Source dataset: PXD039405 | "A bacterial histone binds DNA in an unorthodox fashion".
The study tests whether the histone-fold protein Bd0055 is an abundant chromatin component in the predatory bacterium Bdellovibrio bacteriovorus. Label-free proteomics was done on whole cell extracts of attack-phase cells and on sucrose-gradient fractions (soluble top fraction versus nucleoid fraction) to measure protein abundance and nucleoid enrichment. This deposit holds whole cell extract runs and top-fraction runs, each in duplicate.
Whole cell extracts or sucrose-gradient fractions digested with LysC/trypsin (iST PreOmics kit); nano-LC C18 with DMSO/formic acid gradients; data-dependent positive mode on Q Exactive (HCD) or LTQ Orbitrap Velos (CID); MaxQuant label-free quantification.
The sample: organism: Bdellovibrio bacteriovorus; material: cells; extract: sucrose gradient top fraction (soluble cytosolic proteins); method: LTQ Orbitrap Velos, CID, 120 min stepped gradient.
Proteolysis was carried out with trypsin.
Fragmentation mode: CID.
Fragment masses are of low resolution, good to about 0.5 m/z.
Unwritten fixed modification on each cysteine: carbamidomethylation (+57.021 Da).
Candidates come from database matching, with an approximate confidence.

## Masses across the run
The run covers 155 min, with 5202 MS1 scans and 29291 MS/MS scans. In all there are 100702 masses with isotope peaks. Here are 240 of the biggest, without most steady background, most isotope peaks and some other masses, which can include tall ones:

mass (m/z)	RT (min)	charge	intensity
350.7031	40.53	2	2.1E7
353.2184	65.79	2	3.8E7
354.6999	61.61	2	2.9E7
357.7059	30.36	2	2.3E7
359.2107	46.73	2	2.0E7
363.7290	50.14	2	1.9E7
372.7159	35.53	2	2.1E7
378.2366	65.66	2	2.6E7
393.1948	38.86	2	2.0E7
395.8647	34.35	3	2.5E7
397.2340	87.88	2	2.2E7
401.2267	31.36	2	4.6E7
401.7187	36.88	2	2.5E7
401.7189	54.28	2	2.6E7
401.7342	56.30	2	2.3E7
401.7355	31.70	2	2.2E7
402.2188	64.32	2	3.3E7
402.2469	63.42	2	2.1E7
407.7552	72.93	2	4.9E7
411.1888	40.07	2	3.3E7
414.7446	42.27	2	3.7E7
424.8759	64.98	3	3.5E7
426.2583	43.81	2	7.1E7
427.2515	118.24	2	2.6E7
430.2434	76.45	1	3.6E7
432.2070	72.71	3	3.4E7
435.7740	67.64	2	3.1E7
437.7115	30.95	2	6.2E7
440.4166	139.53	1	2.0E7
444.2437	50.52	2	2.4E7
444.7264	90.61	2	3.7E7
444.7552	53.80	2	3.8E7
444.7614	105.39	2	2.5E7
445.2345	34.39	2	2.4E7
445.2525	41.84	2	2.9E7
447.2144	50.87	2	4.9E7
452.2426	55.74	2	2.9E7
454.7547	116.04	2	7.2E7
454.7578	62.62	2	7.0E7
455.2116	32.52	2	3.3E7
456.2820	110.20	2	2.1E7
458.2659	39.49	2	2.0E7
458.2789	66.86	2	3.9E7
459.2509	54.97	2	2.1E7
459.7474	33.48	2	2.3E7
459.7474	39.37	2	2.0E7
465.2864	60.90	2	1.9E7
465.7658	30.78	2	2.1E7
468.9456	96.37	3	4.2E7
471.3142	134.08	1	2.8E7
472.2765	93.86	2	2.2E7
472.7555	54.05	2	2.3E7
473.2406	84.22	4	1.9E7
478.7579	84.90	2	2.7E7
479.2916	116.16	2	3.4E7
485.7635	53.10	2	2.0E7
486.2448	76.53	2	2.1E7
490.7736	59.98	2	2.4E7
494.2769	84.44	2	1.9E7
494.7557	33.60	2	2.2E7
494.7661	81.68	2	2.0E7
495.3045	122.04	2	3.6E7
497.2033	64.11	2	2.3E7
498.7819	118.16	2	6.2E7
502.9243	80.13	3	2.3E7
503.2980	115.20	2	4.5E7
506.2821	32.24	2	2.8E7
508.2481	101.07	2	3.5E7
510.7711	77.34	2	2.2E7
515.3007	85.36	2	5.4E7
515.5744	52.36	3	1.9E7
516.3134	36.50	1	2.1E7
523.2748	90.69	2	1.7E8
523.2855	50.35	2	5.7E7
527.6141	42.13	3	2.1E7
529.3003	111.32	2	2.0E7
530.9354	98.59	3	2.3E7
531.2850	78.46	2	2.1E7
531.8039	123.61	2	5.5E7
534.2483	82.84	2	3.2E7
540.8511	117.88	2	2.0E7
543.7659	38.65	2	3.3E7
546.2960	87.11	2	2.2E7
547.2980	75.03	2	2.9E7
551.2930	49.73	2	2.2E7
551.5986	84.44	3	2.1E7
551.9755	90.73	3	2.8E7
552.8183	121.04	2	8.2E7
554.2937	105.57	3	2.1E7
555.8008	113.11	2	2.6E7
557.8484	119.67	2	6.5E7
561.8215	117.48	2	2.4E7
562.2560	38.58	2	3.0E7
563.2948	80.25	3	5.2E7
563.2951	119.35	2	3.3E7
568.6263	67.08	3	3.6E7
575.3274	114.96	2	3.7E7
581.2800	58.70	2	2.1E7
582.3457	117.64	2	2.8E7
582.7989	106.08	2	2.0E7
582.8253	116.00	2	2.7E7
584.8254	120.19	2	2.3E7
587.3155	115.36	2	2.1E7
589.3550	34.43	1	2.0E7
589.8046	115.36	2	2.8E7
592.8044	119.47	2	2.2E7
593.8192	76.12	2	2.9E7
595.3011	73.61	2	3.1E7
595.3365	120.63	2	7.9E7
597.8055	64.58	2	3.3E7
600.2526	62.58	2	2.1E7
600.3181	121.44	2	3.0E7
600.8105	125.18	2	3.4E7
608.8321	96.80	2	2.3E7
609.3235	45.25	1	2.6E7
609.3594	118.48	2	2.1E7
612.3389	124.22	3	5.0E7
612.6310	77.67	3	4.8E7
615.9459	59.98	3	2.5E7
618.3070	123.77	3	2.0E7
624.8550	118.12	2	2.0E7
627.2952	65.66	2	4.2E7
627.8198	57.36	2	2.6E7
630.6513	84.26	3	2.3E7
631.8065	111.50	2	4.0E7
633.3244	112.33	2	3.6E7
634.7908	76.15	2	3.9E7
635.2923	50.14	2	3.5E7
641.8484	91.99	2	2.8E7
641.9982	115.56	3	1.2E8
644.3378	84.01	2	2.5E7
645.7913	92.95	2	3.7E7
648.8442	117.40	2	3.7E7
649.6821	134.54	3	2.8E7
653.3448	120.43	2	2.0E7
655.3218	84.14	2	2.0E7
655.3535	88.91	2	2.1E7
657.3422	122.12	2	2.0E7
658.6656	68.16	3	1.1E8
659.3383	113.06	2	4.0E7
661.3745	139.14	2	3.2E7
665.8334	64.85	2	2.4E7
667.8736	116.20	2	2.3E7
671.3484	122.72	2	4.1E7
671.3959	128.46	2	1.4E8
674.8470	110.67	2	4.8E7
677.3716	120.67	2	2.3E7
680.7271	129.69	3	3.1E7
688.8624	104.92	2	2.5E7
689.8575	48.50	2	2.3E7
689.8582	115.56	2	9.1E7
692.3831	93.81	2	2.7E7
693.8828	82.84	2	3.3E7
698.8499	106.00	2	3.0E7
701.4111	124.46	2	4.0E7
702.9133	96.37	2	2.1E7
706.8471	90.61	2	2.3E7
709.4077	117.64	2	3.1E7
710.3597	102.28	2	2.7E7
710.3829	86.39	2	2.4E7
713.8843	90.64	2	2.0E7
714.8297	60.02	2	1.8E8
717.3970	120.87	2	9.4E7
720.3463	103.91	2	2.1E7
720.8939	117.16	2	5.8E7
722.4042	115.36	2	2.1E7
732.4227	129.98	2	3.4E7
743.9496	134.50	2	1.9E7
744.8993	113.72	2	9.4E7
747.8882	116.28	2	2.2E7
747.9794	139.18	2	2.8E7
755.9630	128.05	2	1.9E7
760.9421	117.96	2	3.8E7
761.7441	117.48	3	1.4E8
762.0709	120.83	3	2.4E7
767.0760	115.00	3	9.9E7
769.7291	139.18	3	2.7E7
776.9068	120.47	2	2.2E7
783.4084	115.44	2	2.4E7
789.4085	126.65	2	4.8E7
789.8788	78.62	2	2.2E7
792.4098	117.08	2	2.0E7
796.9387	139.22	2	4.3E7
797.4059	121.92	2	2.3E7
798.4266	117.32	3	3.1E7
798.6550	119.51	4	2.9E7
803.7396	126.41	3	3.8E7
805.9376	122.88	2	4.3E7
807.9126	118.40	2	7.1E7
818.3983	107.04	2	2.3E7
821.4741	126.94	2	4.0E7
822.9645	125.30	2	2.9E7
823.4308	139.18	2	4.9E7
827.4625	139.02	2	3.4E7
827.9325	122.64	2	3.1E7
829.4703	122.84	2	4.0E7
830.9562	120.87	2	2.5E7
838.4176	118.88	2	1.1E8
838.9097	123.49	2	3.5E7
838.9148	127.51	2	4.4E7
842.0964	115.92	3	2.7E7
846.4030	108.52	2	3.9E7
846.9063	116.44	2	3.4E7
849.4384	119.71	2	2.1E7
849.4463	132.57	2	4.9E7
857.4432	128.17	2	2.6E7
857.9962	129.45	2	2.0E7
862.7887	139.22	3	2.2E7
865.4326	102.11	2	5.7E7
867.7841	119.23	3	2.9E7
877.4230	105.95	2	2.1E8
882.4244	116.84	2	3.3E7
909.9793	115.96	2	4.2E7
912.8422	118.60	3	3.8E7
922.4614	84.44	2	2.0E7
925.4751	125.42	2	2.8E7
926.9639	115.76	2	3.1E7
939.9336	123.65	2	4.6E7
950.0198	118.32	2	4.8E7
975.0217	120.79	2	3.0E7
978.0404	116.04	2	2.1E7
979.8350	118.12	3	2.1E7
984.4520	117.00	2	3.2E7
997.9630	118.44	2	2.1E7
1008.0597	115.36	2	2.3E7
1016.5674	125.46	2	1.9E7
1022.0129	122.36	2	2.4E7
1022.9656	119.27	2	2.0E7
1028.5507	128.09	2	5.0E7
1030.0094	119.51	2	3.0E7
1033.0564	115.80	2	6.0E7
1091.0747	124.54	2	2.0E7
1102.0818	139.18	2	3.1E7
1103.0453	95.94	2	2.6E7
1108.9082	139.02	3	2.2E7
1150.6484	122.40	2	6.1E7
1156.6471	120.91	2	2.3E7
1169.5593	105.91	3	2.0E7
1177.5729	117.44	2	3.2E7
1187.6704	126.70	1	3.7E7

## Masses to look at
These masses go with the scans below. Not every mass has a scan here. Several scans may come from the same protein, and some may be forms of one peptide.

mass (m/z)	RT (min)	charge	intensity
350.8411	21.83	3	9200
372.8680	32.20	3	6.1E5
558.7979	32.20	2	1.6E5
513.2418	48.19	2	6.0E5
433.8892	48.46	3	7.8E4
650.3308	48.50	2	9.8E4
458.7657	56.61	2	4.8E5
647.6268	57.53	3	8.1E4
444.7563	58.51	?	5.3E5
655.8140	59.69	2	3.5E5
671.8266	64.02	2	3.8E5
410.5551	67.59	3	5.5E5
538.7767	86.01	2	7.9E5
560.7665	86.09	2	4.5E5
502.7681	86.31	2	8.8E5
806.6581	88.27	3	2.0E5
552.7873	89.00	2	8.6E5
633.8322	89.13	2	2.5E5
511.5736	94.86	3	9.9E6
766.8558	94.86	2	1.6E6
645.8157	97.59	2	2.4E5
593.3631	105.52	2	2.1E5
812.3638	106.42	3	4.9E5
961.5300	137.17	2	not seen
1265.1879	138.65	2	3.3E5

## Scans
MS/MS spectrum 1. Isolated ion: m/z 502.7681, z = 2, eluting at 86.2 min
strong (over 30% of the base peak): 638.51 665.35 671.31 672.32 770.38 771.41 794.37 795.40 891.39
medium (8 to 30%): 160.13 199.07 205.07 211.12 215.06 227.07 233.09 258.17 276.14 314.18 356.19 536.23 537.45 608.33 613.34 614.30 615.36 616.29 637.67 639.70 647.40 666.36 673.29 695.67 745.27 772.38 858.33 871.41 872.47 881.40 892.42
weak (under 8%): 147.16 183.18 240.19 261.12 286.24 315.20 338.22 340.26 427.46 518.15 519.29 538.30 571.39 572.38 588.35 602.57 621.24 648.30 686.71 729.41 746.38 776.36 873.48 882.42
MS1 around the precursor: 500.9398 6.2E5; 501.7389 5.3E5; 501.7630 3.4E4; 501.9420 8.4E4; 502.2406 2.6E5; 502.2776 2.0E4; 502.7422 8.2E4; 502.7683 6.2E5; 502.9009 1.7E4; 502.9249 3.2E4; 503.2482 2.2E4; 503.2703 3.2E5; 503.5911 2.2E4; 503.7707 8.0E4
Labelled peaks:
147.16: y1 +K
276.14: y2 +E
536.23: y4 +FL
665.35: y5 +E
794.37: y6 +E
891.39: y7 +P
211.12: b2 +LP
340.26: b3 +E
616.29: b5 +EF
729.41: b6 +L
858.33: b7 +E
258.17: y2-H2O
518.15: y4-H2O
519.29: y4-NH3
647.40: y5-H2O
776.36: y6-H2O
183.18: a2
588.35: a5
666.36: y5 M+1
795.40: y6 M+1
892.42: y7 M+1
Candidates, best first:
- LPEEFLEK, probability 99%

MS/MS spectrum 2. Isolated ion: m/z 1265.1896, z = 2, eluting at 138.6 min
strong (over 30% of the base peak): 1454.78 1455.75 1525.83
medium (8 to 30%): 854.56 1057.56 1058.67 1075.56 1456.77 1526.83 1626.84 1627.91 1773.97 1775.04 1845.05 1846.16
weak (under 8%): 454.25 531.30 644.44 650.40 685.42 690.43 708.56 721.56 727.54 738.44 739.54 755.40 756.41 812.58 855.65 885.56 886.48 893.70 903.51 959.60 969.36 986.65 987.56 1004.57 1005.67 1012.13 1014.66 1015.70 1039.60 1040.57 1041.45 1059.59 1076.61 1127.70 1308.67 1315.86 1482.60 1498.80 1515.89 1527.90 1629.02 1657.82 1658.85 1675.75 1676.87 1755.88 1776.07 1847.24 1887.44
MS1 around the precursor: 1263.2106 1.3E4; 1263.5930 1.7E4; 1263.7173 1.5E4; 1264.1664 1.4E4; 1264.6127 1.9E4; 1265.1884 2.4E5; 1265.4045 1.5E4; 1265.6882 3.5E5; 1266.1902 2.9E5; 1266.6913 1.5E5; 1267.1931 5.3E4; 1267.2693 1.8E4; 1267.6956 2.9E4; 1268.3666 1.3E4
Labelled peaks: no ion series assigned
Candidates, best first: no confident match

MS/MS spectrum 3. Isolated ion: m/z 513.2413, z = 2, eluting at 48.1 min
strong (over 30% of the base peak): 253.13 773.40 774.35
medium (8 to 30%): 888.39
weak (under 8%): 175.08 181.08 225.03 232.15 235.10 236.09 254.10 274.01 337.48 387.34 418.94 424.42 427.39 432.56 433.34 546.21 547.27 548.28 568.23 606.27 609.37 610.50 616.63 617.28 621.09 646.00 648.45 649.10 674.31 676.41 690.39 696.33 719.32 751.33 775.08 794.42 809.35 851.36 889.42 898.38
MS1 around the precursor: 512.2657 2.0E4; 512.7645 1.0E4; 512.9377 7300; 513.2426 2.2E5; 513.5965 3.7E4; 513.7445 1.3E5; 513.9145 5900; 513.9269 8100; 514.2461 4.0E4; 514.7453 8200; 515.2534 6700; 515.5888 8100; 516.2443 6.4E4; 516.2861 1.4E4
Labelled peaks:
547.27: y4
676.41: y5 +E
773.40: y6 +P
888.39: y7 +D
253.13: b2 +HD
235.10: b2-H2O
774.35: y6 M+1
889.42: y7 M+1
Candidates, best first:
- HDPESWVR, probability 99%

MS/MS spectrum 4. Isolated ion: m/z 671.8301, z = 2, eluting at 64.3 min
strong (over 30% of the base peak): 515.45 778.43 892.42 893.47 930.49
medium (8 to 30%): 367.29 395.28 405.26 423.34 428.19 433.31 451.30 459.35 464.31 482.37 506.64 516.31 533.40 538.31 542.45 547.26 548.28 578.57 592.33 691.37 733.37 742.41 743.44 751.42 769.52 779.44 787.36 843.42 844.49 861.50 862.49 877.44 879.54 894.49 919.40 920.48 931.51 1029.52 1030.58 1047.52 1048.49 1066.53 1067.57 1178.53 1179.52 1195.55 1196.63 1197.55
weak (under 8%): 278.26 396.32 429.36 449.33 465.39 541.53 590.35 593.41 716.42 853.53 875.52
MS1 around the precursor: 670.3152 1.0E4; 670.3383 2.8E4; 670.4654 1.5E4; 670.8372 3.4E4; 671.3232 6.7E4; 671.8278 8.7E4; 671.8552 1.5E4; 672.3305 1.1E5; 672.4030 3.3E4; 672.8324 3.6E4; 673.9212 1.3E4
Labelled peaks:
278.26: y2 +MK
464.31: y3 +W
592.33: y4 +Q
691.37: y5 +V
778.43: y6 +S
892.42: y7 +N
1029.52: y8 +H
515.45: y8 2+
451.30: b4
751.42: b7 +NSV
879.54: b8 +Q
1196.63: b10 +WM
875.52: y7-NH3
433.31: b4-H2O
547.26: b5-H2O
733.37: b7-H2O
861.50: b8-H2O
1047.52: b9-H2O
1178.53: b10-H2O
1179.52: b10-NH3
423.34: a4
465.39: y3 M+1
593.41: y4 M+1
779.44: y6 M+1
893.47: y7 M+1
1030.58: y8 M+1
1197.55: b10 M+1
Candidates, best first:
- EAIHNSVQWMK, probability 99%

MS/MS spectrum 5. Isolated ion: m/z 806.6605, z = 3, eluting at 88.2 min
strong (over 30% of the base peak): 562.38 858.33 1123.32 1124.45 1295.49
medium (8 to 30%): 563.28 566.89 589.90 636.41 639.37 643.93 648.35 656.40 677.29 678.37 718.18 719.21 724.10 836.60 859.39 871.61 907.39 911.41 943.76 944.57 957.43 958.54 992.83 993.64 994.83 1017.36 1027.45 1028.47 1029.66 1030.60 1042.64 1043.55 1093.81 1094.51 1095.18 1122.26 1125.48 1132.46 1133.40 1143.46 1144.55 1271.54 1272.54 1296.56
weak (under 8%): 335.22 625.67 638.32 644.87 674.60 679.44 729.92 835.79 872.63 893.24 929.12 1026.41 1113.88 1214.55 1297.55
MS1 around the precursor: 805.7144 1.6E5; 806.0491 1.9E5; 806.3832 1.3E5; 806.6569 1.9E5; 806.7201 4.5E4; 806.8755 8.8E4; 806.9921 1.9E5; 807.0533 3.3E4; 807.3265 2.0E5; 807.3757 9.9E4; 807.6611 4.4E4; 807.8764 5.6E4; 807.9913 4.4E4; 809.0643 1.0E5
Labelled peaks:
335.22: y2 +CR
562.38: y4 +QV
677.29: y5 +D
911.41: y7 +YA
1026.41: y8 +D
1123.32: y9 +P
643.93: y10 2+ +Y
1017.36: b10
1132.46: b11 +D
566.89: b11 2+
1295.49: b12 +Y
648.35: b12 2+
835.79: b15 2+ +PDY
871.61: b16 2+ +A
929.12: b17 2+ +D
992.83: b18 2+ +Q
1042.64: b19 2+ +V
639.37: b12-H2O 2+
563.28: y4 M+1
678.37: y5 M+1
1124.45: y9 M+1
1133.40: b11 M+1
1296.56: b12 M+1
Candidates, best first:
- DM[Oxidation]GTHSADSVDYPDYADQVCR, probability 99%

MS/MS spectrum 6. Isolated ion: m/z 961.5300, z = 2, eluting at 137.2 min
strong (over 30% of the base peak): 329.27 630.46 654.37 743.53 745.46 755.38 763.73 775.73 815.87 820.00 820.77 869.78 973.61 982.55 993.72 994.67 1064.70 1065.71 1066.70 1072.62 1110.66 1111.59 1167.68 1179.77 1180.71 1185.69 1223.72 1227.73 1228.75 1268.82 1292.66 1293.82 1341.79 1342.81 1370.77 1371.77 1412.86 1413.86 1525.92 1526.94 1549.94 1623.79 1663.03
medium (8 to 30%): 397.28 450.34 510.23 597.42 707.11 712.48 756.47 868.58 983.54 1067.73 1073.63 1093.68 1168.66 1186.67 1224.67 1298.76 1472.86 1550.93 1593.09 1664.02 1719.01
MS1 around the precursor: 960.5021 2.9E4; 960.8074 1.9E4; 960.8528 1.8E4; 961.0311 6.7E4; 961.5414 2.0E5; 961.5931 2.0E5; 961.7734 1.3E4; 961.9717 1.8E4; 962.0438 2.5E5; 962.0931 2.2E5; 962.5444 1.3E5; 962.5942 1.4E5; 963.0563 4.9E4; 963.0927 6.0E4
Labelled peaks:
450.34: y4
597.42: y5 +F
654.37: y6 +G
755.38: y7 +T
868.58: y8 +I
982.55: y9 +N
1110.66: y10 +Q
1223.72: y11 +L
1370.77: y12 +F
1167.68: b10
1268.82: b11 +T
1472.86: b13 +GF
1719.01: b15 +M[Oxidation]V
756.47: y7 M+1
983.54: y9 M+1
1111.59: y10 M+1
1168.66: b10 M+1
1224.67: y11 M+1
1371.77: y12 M+1
Candidates, best first:
- EVPLIFLQNITGFM[Oxidation]VGK, probability 99%

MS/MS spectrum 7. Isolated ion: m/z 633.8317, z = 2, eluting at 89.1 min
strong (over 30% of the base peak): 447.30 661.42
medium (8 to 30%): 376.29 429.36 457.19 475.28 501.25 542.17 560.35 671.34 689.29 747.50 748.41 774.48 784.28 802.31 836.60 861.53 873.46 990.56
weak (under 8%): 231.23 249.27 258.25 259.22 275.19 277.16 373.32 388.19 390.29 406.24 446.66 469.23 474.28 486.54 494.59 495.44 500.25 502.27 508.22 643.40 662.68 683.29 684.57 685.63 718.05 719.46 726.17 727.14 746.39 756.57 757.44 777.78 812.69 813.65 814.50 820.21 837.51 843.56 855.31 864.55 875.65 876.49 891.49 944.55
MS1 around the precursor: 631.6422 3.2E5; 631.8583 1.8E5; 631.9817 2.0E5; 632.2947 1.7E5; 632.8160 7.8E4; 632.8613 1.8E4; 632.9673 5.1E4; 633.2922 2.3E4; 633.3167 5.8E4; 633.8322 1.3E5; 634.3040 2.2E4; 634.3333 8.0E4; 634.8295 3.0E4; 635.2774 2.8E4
Labelled peaks:
275.19: y2 +QK
376.29: y3 +T
447.30: y4 +A
560.35: y5 +I
661.42: y6 +T
774.48: y7 +I
861.53: y8 +S
990.56: y9 +E
277.16: b2 +EF
406.24: b3 +E
891.49: b8
258.25: y2-NH3
429.36: y4-H2O
643.40: y6-H2O
756.57: y7-H2O
757.44: y7-NH3
843.56: y8-H2O
259.22: b2-H2O
388.19: b3-H2O
475.28: b4-H2O
689.29: b6-H2O
873.46: b8-H2O
Candidates, best first:
- EFESITIATQK, probability 99%

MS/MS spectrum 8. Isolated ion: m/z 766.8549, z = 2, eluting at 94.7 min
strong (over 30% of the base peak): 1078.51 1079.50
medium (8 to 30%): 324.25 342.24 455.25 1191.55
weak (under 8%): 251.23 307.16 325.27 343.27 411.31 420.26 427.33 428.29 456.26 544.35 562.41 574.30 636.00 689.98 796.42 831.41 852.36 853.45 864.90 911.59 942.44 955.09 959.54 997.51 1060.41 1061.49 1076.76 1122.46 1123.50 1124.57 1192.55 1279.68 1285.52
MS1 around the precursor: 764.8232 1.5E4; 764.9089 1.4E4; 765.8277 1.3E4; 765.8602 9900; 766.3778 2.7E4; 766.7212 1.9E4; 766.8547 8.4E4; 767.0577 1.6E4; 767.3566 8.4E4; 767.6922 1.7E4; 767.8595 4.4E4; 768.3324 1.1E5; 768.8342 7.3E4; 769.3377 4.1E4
Labelled peaks:
574.30: y4
1078.51: y8
1191.55: y9 +I
342.24: b3 +GFH
455.25: b4 +I
796.42: b7 +PED
1122.46: b9 +YY
324.25: b3-H2O
427.33: a4
456.26: b4 M+1
1079.50: y8 M+1
1192.55: y9 M+1
Candidates, best first:
- GFHIPEDYYYTK, probability 99%

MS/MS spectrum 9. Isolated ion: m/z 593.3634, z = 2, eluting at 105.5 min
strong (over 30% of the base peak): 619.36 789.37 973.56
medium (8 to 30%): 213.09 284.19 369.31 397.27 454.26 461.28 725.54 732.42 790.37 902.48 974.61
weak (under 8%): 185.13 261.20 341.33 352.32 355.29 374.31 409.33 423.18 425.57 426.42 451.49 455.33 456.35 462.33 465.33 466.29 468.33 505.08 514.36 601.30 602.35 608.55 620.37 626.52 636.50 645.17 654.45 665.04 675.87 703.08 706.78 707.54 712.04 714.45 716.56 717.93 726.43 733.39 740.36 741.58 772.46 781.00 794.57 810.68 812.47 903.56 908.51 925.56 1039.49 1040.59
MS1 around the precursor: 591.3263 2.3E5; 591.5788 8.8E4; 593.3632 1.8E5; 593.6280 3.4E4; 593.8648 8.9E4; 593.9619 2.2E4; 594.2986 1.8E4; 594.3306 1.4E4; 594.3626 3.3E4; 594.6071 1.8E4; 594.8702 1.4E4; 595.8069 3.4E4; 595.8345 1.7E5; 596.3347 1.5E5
Labelled peaks:
261.20: y2 +NK
374.31: y3 +L
461.28: y4 +S
619.36: y6 +SA
732.42: y7 +I
789.37: y8 +G
902.48: y9 +L
973.56: y10 +A
213.09: b2 +VL
284.19: b3 +A
397.27: b4 +L
454.26: b5 +G
654.45: b7 +IS
725.54: b8 +A
812.47: b9 +S
925.56: b10 +L
514.36: y5-H2O
601.30: y6-H2O
602.35: y6-NH3
714.45: y7-H2O
772.46: y8-NH3
636.50: b7-H2O
794.57: b9-H2O
185.13: a2
369.31: a4
455.33: b5 M+1
462.33: y4 M+1
620.37: y6 M+1
726.43: b8 M+1
733.39: y7 M+1
790.37: y8 M+1
903.56: y9 M+1
974.61: y10 M+1
Candidates, best first:
- VLALGISASLNK, probability 99%

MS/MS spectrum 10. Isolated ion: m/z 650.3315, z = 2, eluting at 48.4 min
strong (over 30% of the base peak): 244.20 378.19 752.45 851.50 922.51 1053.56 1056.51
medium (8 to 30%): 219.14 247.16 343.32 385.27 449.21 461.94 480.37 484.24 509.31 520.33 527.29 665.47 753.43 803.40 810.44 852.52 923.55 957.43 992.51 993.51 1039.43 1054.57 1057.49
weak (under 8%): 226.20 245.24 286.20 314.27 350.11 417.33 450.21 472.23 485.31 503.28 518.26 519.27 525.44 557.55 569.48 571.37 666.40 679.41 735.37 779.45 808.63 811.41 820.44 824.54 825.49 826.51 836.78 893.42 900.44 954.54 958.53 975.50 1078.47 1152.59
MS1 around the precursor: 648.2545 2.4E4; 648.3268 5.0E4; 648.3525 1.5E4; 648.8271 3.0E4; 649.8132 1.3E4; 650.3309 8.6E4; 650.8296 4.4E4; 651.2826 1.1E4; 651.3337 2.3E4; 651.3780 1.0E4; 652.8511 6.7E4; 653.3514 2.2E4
Labelled peaks:
244.20: y2 +PK
343.32: y3 +V
480.37: y4 +H
665.47: y6 +NA
752.45: y7 +S
851.50: y8 +V
922.51: y9 +A
461.94: y9 2+
1053.56: y10 +M
527.29: y10 2+
1152.59: y11 +V
247.16: b2 +M[Oxidation]V
378.19: b3 +M
449.21: b4 +A
820.44: b8
957.43: b9 +H
1056.51: b10 +V
226.20: y2-H2O
735.37: y7-NH3
803.40: b8-NH3
1039.43: b10-NH3
219.14: a2
350.11: a3
520.33: a5
450.21: b4 M+1
666.40: y6 M+1
753.43: y7 M+1
852.52: y8 M+1
923.55: y9 M+1
958.53: b9 M+1
1054.57: y10 M+1
1057.49: b10 M+1
Candidates, best first:
- M[Oxidation]VMAVSNAHVPK, probability 99%

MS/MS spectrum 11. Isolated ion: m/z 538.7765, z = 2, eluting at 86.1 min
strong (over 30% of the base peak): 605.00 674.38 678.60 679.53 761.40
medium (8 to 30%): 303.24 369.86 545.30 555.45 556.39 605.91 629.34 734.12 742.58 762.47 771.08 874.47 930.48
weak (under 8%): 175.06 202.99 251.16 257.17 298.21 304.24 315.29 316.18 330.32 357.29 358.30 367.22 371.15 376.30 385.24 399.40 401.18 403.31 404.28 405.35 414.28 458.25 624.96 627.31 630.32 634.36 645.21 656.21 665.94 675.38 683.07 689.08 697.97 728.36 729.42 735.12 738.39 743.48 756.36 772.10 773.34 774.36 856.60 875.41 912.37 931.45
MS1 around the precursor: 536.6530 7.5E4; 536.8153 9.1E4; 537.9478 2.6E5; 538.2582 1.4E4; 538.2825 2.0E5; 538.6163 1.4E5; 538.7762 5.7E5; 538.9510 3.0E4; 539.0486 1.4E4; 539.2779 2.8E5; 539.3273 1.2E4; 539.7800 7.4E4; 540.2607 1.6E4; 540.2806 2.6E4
Labelled peaks:
303.24: y3 +GVK
545.30: y5 +LE
674.38: y6 +E
761.40: y7 +S
874.47: y8 +L
202.99: b2 +SD
316.18: b3 +L
403.31: b4 +S
774.36: b7 +ELE
930.48: b9 +GV
414.28: y4-H2O
298.21: b3-H2O
385.24: b4-H2O
627.31: b6-H2O
756.36: b7-H2O
912.37: b9-H2O
175.06: a2
675.38: y6 M+1
762.47: y7 M+1
875.41: y8 M+1
931.45: b9 M+1
Candidates, best first:
- SDLSELEGVK, probability 99%

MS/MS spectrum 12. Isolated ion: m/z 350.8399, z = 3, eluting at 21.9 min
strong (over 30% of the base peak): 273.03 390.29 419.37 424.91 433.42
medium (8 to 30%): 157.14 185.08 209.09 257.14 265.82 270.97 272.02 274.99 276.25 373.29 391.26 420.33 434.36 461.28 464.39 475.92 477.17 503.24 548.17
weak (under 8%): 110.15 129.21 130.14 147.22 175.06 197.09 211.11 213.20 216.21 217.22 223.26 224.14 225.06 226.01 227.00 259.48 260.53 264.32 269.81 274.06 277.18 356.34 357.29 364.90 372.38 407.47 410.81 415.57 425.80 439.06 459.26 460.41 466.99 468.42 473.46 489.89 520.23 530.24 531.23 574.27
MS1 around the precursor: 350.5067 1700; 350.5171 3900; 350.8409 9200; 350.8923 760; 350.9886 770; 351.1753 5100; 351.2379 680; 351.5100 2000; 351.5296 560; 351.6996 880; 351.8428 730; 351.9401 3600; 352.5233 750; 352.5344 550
Labelled peaks:
276.25: y2 +TR
390.29: y3 +N
503.24: y4 +L
574.27: y5 +A
424.91: y7 2+ +HH
548.17: b5
274.99: b5 2+
157.14: y1-H2O
185.08: b2-H2O
265.82: b5-H2O 2+
110.15: imm H
391.26: y3 M+1
Candidates, best first:
- DSHHALNTR, probability 99%

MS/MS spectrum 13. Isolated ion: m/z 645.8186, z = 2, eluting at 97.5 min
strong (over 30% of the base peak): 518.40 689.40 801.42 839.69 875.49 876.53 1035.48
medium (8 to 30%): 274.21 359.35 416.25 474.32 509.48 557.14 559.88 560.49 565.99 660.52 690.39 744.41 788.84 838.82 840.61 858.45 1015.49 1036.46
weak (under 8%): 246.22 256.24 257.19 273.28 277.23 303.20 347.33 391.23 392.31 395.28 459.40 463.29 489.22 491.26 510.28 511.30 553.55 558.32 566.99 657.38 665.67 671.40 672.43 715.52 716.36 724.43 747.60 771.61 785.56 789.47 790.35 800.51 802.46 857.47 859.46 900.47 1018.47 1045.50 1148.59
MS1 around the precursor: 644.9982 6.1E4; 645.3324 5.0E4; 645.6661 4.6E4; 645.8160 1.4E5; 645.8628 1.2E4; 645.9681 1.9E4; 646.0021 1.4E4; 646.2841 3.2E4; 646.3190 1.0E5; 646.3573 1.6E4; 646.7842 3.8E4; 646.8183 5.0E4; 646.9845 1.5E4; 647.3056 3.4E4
Labelled peaks:
246.22: y2 +AR
359.35: y3 +I
474.32: y4 +D
689.40: y6 +NT
875.49: y7 +W
1035.48: y8 +C
518.40: y8 2+
1148.59: y9 +L
256.24: b3 +AAL
416.25: b4 +C
716.36: b6 +WN
1045.50: b9 +TDI
671.40: y6-H2O
672.43: y6-NH3
857.47: y7-H2O
858.45: y7-NH3
1018.47: y8-NH3
509.48: y8-H2O 2+
565.99: y9-H2O 2+
690.39: y6 M+1
859.46: y7-NH3 M+1
876.53: y7 M+1
1036.46: y8 M+1
Candidates, best first:
- AALCWNTDIAR, probability 98%

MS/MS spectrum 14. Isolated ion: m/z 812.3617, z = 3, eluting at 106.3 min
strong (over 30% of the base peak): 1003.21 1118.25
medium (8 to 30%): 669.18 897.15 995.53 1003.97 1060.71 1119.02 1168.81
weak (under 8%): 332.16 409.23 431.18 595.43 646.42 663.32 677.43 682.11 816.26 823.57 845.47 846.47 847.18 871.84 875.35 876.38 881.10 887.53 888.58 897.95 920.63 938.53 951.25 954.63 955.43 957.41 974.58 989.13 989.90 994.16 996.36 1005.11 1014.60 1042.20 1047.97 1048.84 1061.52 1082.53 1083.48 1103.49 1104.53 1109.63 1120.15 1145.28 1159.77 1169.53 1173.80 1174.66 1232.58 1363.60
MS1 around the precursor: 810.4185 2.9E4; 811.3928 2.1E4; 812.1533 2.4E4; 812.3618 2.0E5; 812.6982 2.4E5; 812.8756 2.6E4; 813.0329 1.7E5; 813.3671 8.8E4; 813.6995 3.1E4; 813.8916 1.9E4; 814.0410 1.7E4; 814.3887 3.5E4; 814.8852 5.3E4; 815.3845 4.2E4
Labelled peaks:
938.53: y7
1082.53: y9 +GS
897.15: y15 2+
954.63: y16 2+ +D
1003.21: y17 2+ +P
669.18: y17 3+
1060.71: y18 2+ +D
1118.25: y19 2+ +D
1168.81: y20 2+ +T
431.18: b4
677.43: b12 2+
994.16: y17-H2O 2+
1083.48: y9 M+1
Candidates, best first:
- VTDDPDYNRGGYGSDDLWYVK, probability 99%

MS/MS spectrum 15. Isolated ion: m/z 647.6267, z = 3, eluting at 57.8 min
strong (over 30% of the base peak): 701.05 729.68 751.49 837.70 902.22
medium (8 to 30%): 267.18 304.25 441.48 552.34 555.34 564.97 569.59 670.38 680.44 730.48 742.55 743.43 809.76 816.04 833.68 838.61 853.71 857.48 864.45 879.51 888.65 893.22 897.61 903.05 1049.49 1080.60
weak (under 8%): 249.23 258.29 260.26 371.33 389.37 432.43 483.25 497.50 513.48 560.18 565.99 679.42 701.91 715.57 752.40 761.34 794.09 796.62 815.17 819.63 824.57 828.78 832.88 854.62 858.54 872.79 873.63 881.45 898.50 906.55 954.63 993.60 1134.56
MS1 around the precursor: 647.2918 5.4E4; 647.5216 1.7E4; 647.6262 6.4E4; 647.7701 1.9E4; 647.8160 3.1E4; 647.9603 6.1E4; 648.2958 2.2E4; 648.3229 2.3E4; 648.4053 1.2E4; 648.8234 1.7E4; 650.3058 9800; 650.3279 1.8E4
Labelled peaks:
513.48: y9 2+
729.68: y12 2+ +LRY
794.09: y13 2+ +E
837.70: y14 2+ +S
902.22: y15 2+ +E
267.18: b2 +HE
483.25: b4 +SE
701.05: b12 2+
751.49: b13 2+ +T
832.88: b14 2+ +Y
897.61: b15 2+ +E
888.65: b15-H2O 2+
742.55: b13-H2O 2+ or y6
Candidates, best first:
- HESELRYPGESDTYEK with an M+1 precursor, probability 99%

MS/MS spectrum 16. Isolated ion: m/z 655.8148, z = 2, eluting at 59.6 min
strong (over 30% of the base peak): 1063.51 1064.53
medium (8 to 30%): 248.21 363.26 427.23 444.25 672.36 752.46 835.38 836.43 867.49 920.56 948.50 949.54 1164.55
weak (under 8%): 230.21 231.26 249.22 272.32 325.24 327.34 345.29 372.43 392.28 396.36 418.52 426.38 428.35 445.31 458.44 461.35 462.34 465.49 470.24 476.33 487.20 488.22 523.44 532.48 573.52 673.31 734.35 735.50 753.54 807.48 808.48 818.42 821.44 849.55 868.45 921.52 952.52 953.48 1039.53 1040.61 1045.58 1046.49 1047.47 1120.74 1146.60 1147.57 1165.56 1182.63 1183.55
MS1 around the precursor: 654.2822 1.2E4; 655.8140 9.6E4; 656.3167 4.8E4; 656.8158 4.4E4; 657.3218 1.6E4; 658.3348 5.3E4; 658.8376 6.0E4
Labelled peaks:
248.21: y2 +TK
363.26: y3 +D
476.33: y4 +L
752.46: y6 +IY
867.49: y7 +D
1039.53: y9 +GD
272.32: b2 +RD
444.25: b4 +GD
672.36: b6 +DI
835.38: b7 +Y
948.50: b8 +L
1063.51: b9 +D
1164.55: b10 +T
230.21: y2-H2O
345.29: y3-H2O
734.35: y6-H2O
849.55: y7-H2O
427.23: b4-NH3
818.42: b7-NH3
1045.58: b9-H2O
1046.49: b9-NH3
1146.60: b10-H2O
807.48: a7
920.56: a8
428.35: b4-NH3 M+1
445.31: b4 M+1
673.31: b6 M+1
753.54: y6 M+1
836.43: b7 M+1
868.45: y7 M+1
949.54: b8 M+1
1040.61: y9 M+1
1047.47: b9-NH3 M+1
1064.53: b9 M+1
1165.56: b10 M+1
Candidates, best first:
- RDGDDIYLDTK, probability 99%

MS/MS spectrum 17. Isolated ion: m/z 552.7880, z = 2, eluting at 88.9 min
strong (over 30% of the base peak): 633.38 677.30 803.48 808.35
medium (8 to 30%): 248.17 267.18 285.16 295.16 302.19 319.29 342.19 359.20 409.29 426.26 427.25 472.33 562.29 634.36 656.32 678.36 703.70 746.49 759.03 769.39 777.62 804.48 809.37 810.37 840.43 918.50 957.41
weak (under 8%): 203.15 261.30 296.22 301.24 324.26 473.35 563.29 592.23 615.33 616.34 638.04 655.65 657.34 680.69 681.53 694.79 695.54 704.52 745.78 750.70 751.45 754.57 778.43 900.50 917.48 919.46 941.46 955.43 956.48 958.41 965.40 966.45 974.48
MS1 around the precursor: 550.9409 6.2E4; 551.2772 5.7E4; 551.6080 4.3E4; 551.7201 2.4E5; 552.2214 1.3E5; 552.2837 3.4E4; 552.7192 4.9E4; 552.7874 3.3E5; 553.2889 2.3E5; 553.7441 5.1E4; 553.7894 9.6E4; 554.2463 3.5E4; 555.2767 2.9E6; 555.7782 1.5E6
Labelled peaks:
248.17: y2 +TK
319.29: y3 +A
633.38: y6 +NSL
746.49: y7 +I
803.48: y8 +G
918.50: y9 +D
302.19: b2 +WD
359.20: b3 +G
472.33: b4 +I
301.24: y3-H2O
615.33: y6-H2O
616.34: y6-NH3
900.50: y9-H2O
285.16: b2-NH3
342.19: b3-NH3
656.32: b6-NH3
769.39: b7-NH3
840.43: b8-NH3
941.46: b9-NH3
634.36: y6 M+1
657.34: b6-NH3 M+1
804.48: y8 M+1
919.46: y9 M+1
Candidates, best first:
- WDGINSLATK, probability 99%

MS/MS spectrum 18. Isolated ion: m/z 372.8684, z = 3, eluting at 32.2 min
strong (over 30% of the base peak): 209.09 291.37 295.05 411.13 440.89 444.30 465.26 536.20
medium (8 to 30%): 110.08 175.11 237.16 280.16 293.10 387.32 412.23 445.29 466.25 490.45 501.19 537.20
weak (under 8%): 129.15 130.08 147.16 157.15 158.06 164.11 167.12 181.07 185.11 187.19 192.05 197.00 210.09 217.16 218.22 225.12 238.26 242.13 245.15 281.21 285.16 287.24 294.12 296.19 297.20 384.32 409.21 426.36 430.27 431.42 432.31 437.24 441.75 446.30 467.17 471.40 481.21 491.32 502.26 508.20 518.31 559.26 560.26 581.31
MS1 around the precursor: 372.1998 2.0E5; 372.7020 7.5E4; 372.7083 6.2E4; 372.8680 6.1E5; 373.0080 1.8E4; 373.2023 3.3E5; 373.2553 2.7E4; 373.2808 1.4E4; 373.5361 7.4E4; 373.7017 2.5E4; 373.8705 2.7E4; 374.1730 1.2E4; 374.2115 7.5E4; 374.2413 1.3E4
Labelled peaks:
175.11: y1 +R
444.30: y4 +APT
581.31: y5 +H
291.37: y5 2+
440.89: y8 2+ +LDA
490.45: y9 2+ +V
237.16: b2 +HV
465.26: b4 +LD
536.20: b5 +A
157.15: y1-H2O
209.09: a2
110.08: imm H
445.29: y4 M+1
466.25: b4 M+1
537.20: b5 M+1
Candidates, best first:
- HVLDAHAPTR, probability 99%

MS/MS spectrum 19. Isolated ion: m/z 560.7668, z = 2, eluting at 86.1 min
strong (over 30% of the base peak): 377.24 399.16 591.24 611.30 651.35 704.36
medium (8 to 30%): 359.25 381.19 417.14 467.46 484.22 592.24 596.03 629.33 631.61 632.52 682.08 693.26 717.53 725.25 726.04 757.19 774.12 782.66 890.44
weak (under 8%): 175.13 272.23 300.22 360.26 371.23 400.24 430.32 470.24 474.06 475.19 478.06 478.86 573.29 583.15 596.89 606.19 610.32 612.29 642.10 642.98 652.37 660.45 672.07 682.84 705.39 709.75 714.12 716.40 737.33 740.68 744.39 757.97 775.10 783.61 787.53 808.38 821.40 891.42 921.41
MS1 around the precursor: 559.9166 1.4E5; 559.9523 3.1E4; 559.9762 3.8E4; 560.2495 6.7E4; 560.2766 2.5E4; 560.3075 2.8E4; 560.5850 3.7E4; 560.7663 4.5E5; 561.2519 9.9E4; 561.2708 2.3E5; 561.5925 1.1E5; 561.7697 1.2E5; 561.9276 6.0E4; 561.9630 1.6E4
Labelled peaks:
175.13: y1 +R
377.24: y3 +SD
591.24: y5 +VD
704.36: y6 +L
890.44: y7 +W
417.14: b3 +ETW
629.33: b5 +LV
744.39: b6 +D
272.23: y2-H2O
359.25: y3-H2O
573.29: y5-H2O
399.16: b3-H2O
611.30: b5-H2O
716.40: a6
360.26: y3-H2O M+1
400.24: b3-H2O M+1
592.24: y5 M+1
612.29: b5-H2O M+1
705.39: y6 M+1
891.42: y7 M+1
Candidates, best first:
- ETWLVDSDR, probability 99%

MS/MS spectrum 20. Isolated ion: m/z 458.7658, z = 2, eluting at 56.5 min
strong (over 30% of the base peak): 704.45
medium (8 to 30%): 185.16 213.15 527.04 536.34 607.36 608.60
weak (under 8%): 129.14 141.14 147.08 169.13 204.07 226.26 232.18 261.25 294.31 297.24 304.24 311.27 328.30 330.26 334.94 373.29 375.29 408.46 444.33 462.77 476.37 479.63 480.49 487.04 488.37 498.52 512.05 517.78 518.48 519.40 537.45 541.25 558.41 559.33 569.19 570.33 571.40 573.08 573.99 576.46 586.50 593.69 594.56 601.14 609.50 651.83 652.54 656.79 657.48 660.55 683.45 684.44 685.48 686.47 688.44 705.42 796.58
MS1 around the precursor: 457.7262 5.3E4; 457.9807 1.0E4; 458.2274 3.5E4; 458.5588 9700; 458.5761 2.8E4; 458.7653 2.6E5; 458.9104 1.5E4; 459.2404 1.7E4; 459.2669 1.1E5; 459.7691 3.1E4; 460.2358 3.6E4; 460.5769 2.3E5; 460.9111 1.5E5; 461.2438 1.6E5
Labelled peaks:
536.34: y5
607.36: y6 +A
704.45: y7 +P
213.15: b2 +IV
185.16: a2
537.45: y5 M+1
705.42: y7 M+1
Candidates, best first:
- IVPAGAFNK, probability 99%

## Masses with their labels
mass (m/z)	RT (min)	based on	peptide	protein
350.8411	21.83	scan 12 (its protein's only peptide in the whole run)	DSHHALNTR	hik (rests on one peptide)
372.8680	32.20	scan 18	HVLDAHAPTR	Conserved Two-component response regulator (Q6MHT7)
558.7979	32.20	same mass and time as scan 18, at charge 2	HVLDAHAPTR	Conserved Two-component response regulator (Q6MHT7)
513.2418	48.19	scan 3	HDPESWVR	Uncharacterized protein (Q6MGZ1)
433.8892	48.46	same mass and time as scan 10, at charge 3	M[Oxidation]VMAVSNAHVPK	mccB
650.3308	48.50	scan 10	M[Oxidation]VMAVSNAHVPK	mccB
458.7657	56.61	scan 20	IVPAGAFNK	Uncharacterized protein (Q6MGZ1)
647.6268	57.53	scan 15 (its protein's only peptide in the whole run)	HESELRYPGESDTYEK with an M+1 precursor	Polysaccharide deacetylase-related protein (Q6MRK5) (rests on one peptide)
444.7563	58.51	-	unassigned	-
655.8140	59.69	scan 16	RDGDDIYLDTK	DUF366 domain-containing protein (Q6MKZ6)
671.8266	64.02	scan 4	EAIHNSVQWMK	dfrA
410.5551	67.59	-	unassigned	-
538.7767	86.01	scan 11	SDLSELEGVK	dfrA
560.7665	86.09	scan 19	ETWLVDSDR	Uncharacterized protein (Q6MGZ1)
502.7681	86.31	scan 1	LPEEFLEK	Uncharacterized protein (Q6MGZ1)
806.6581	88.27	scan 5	DM[Oxidation]GTHSADSVDYPDYADQVCR	rpiB
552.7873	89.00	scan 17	WDGINSLATK	Uncharacterized protein (Q6MGZ1)
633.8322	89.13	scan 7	EFESITIATQK	DUF366 domain-containing protein (Q6MKZ6)
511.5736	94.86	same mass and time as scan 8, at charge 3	GFHIPEDYYYTK	gcvH
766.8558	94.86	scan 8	GFHIPEDYYYTK	gcvH
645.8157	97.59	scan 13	AALCWNTDIAR	rpiB
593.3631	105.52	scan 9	VLALGISASLNK	mccB
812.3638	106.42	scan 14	VTDDPDYNRGGYGSDDLWYVK	Lipoprotein (Q6MKG6)
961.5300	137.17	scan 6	EVPLIFLQNITGFM[Oxidation]VGK	mccB
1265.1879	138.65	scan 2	unassigned	-

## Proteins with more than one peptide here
- Scans 1, 3, 17, 19 and 20: 5 peptides of Uncharacterized protein (Bd3774, Q6MGZ1). These scans cover residues 61-69, 109-116, 135-143, 155-162 and 265-274 of its 285 residues.
- Scans 4 and 11: 2 peptides of Dihydroflavonol-4-reductase (dfrA, Q6MRE5). These scans cover residues 36-45 and 313-323 of its 330 residues.
- Scans 5 and 13: 2 peptides of Ribose 5-phosphate isomerase B (rpiB, Q6MLK0). These scans cover residues 29-49 and 95-105 of its 158 residues.
- Scans 6, 9 and 10: 3 peptides of 3-methylcrotonoyl-CoA carboxylase beta subunit (mccB, Q6MHG5). These scans cover residues 367-383, 397-408 and 512-523 of its 535 residues.
- Scans 7 and 16: 2 peptides of DUF366 domain-containing protein (Bd2230, Q6MKZ6). These scans cover residues 111-121 and 176-186 of its 191 residues.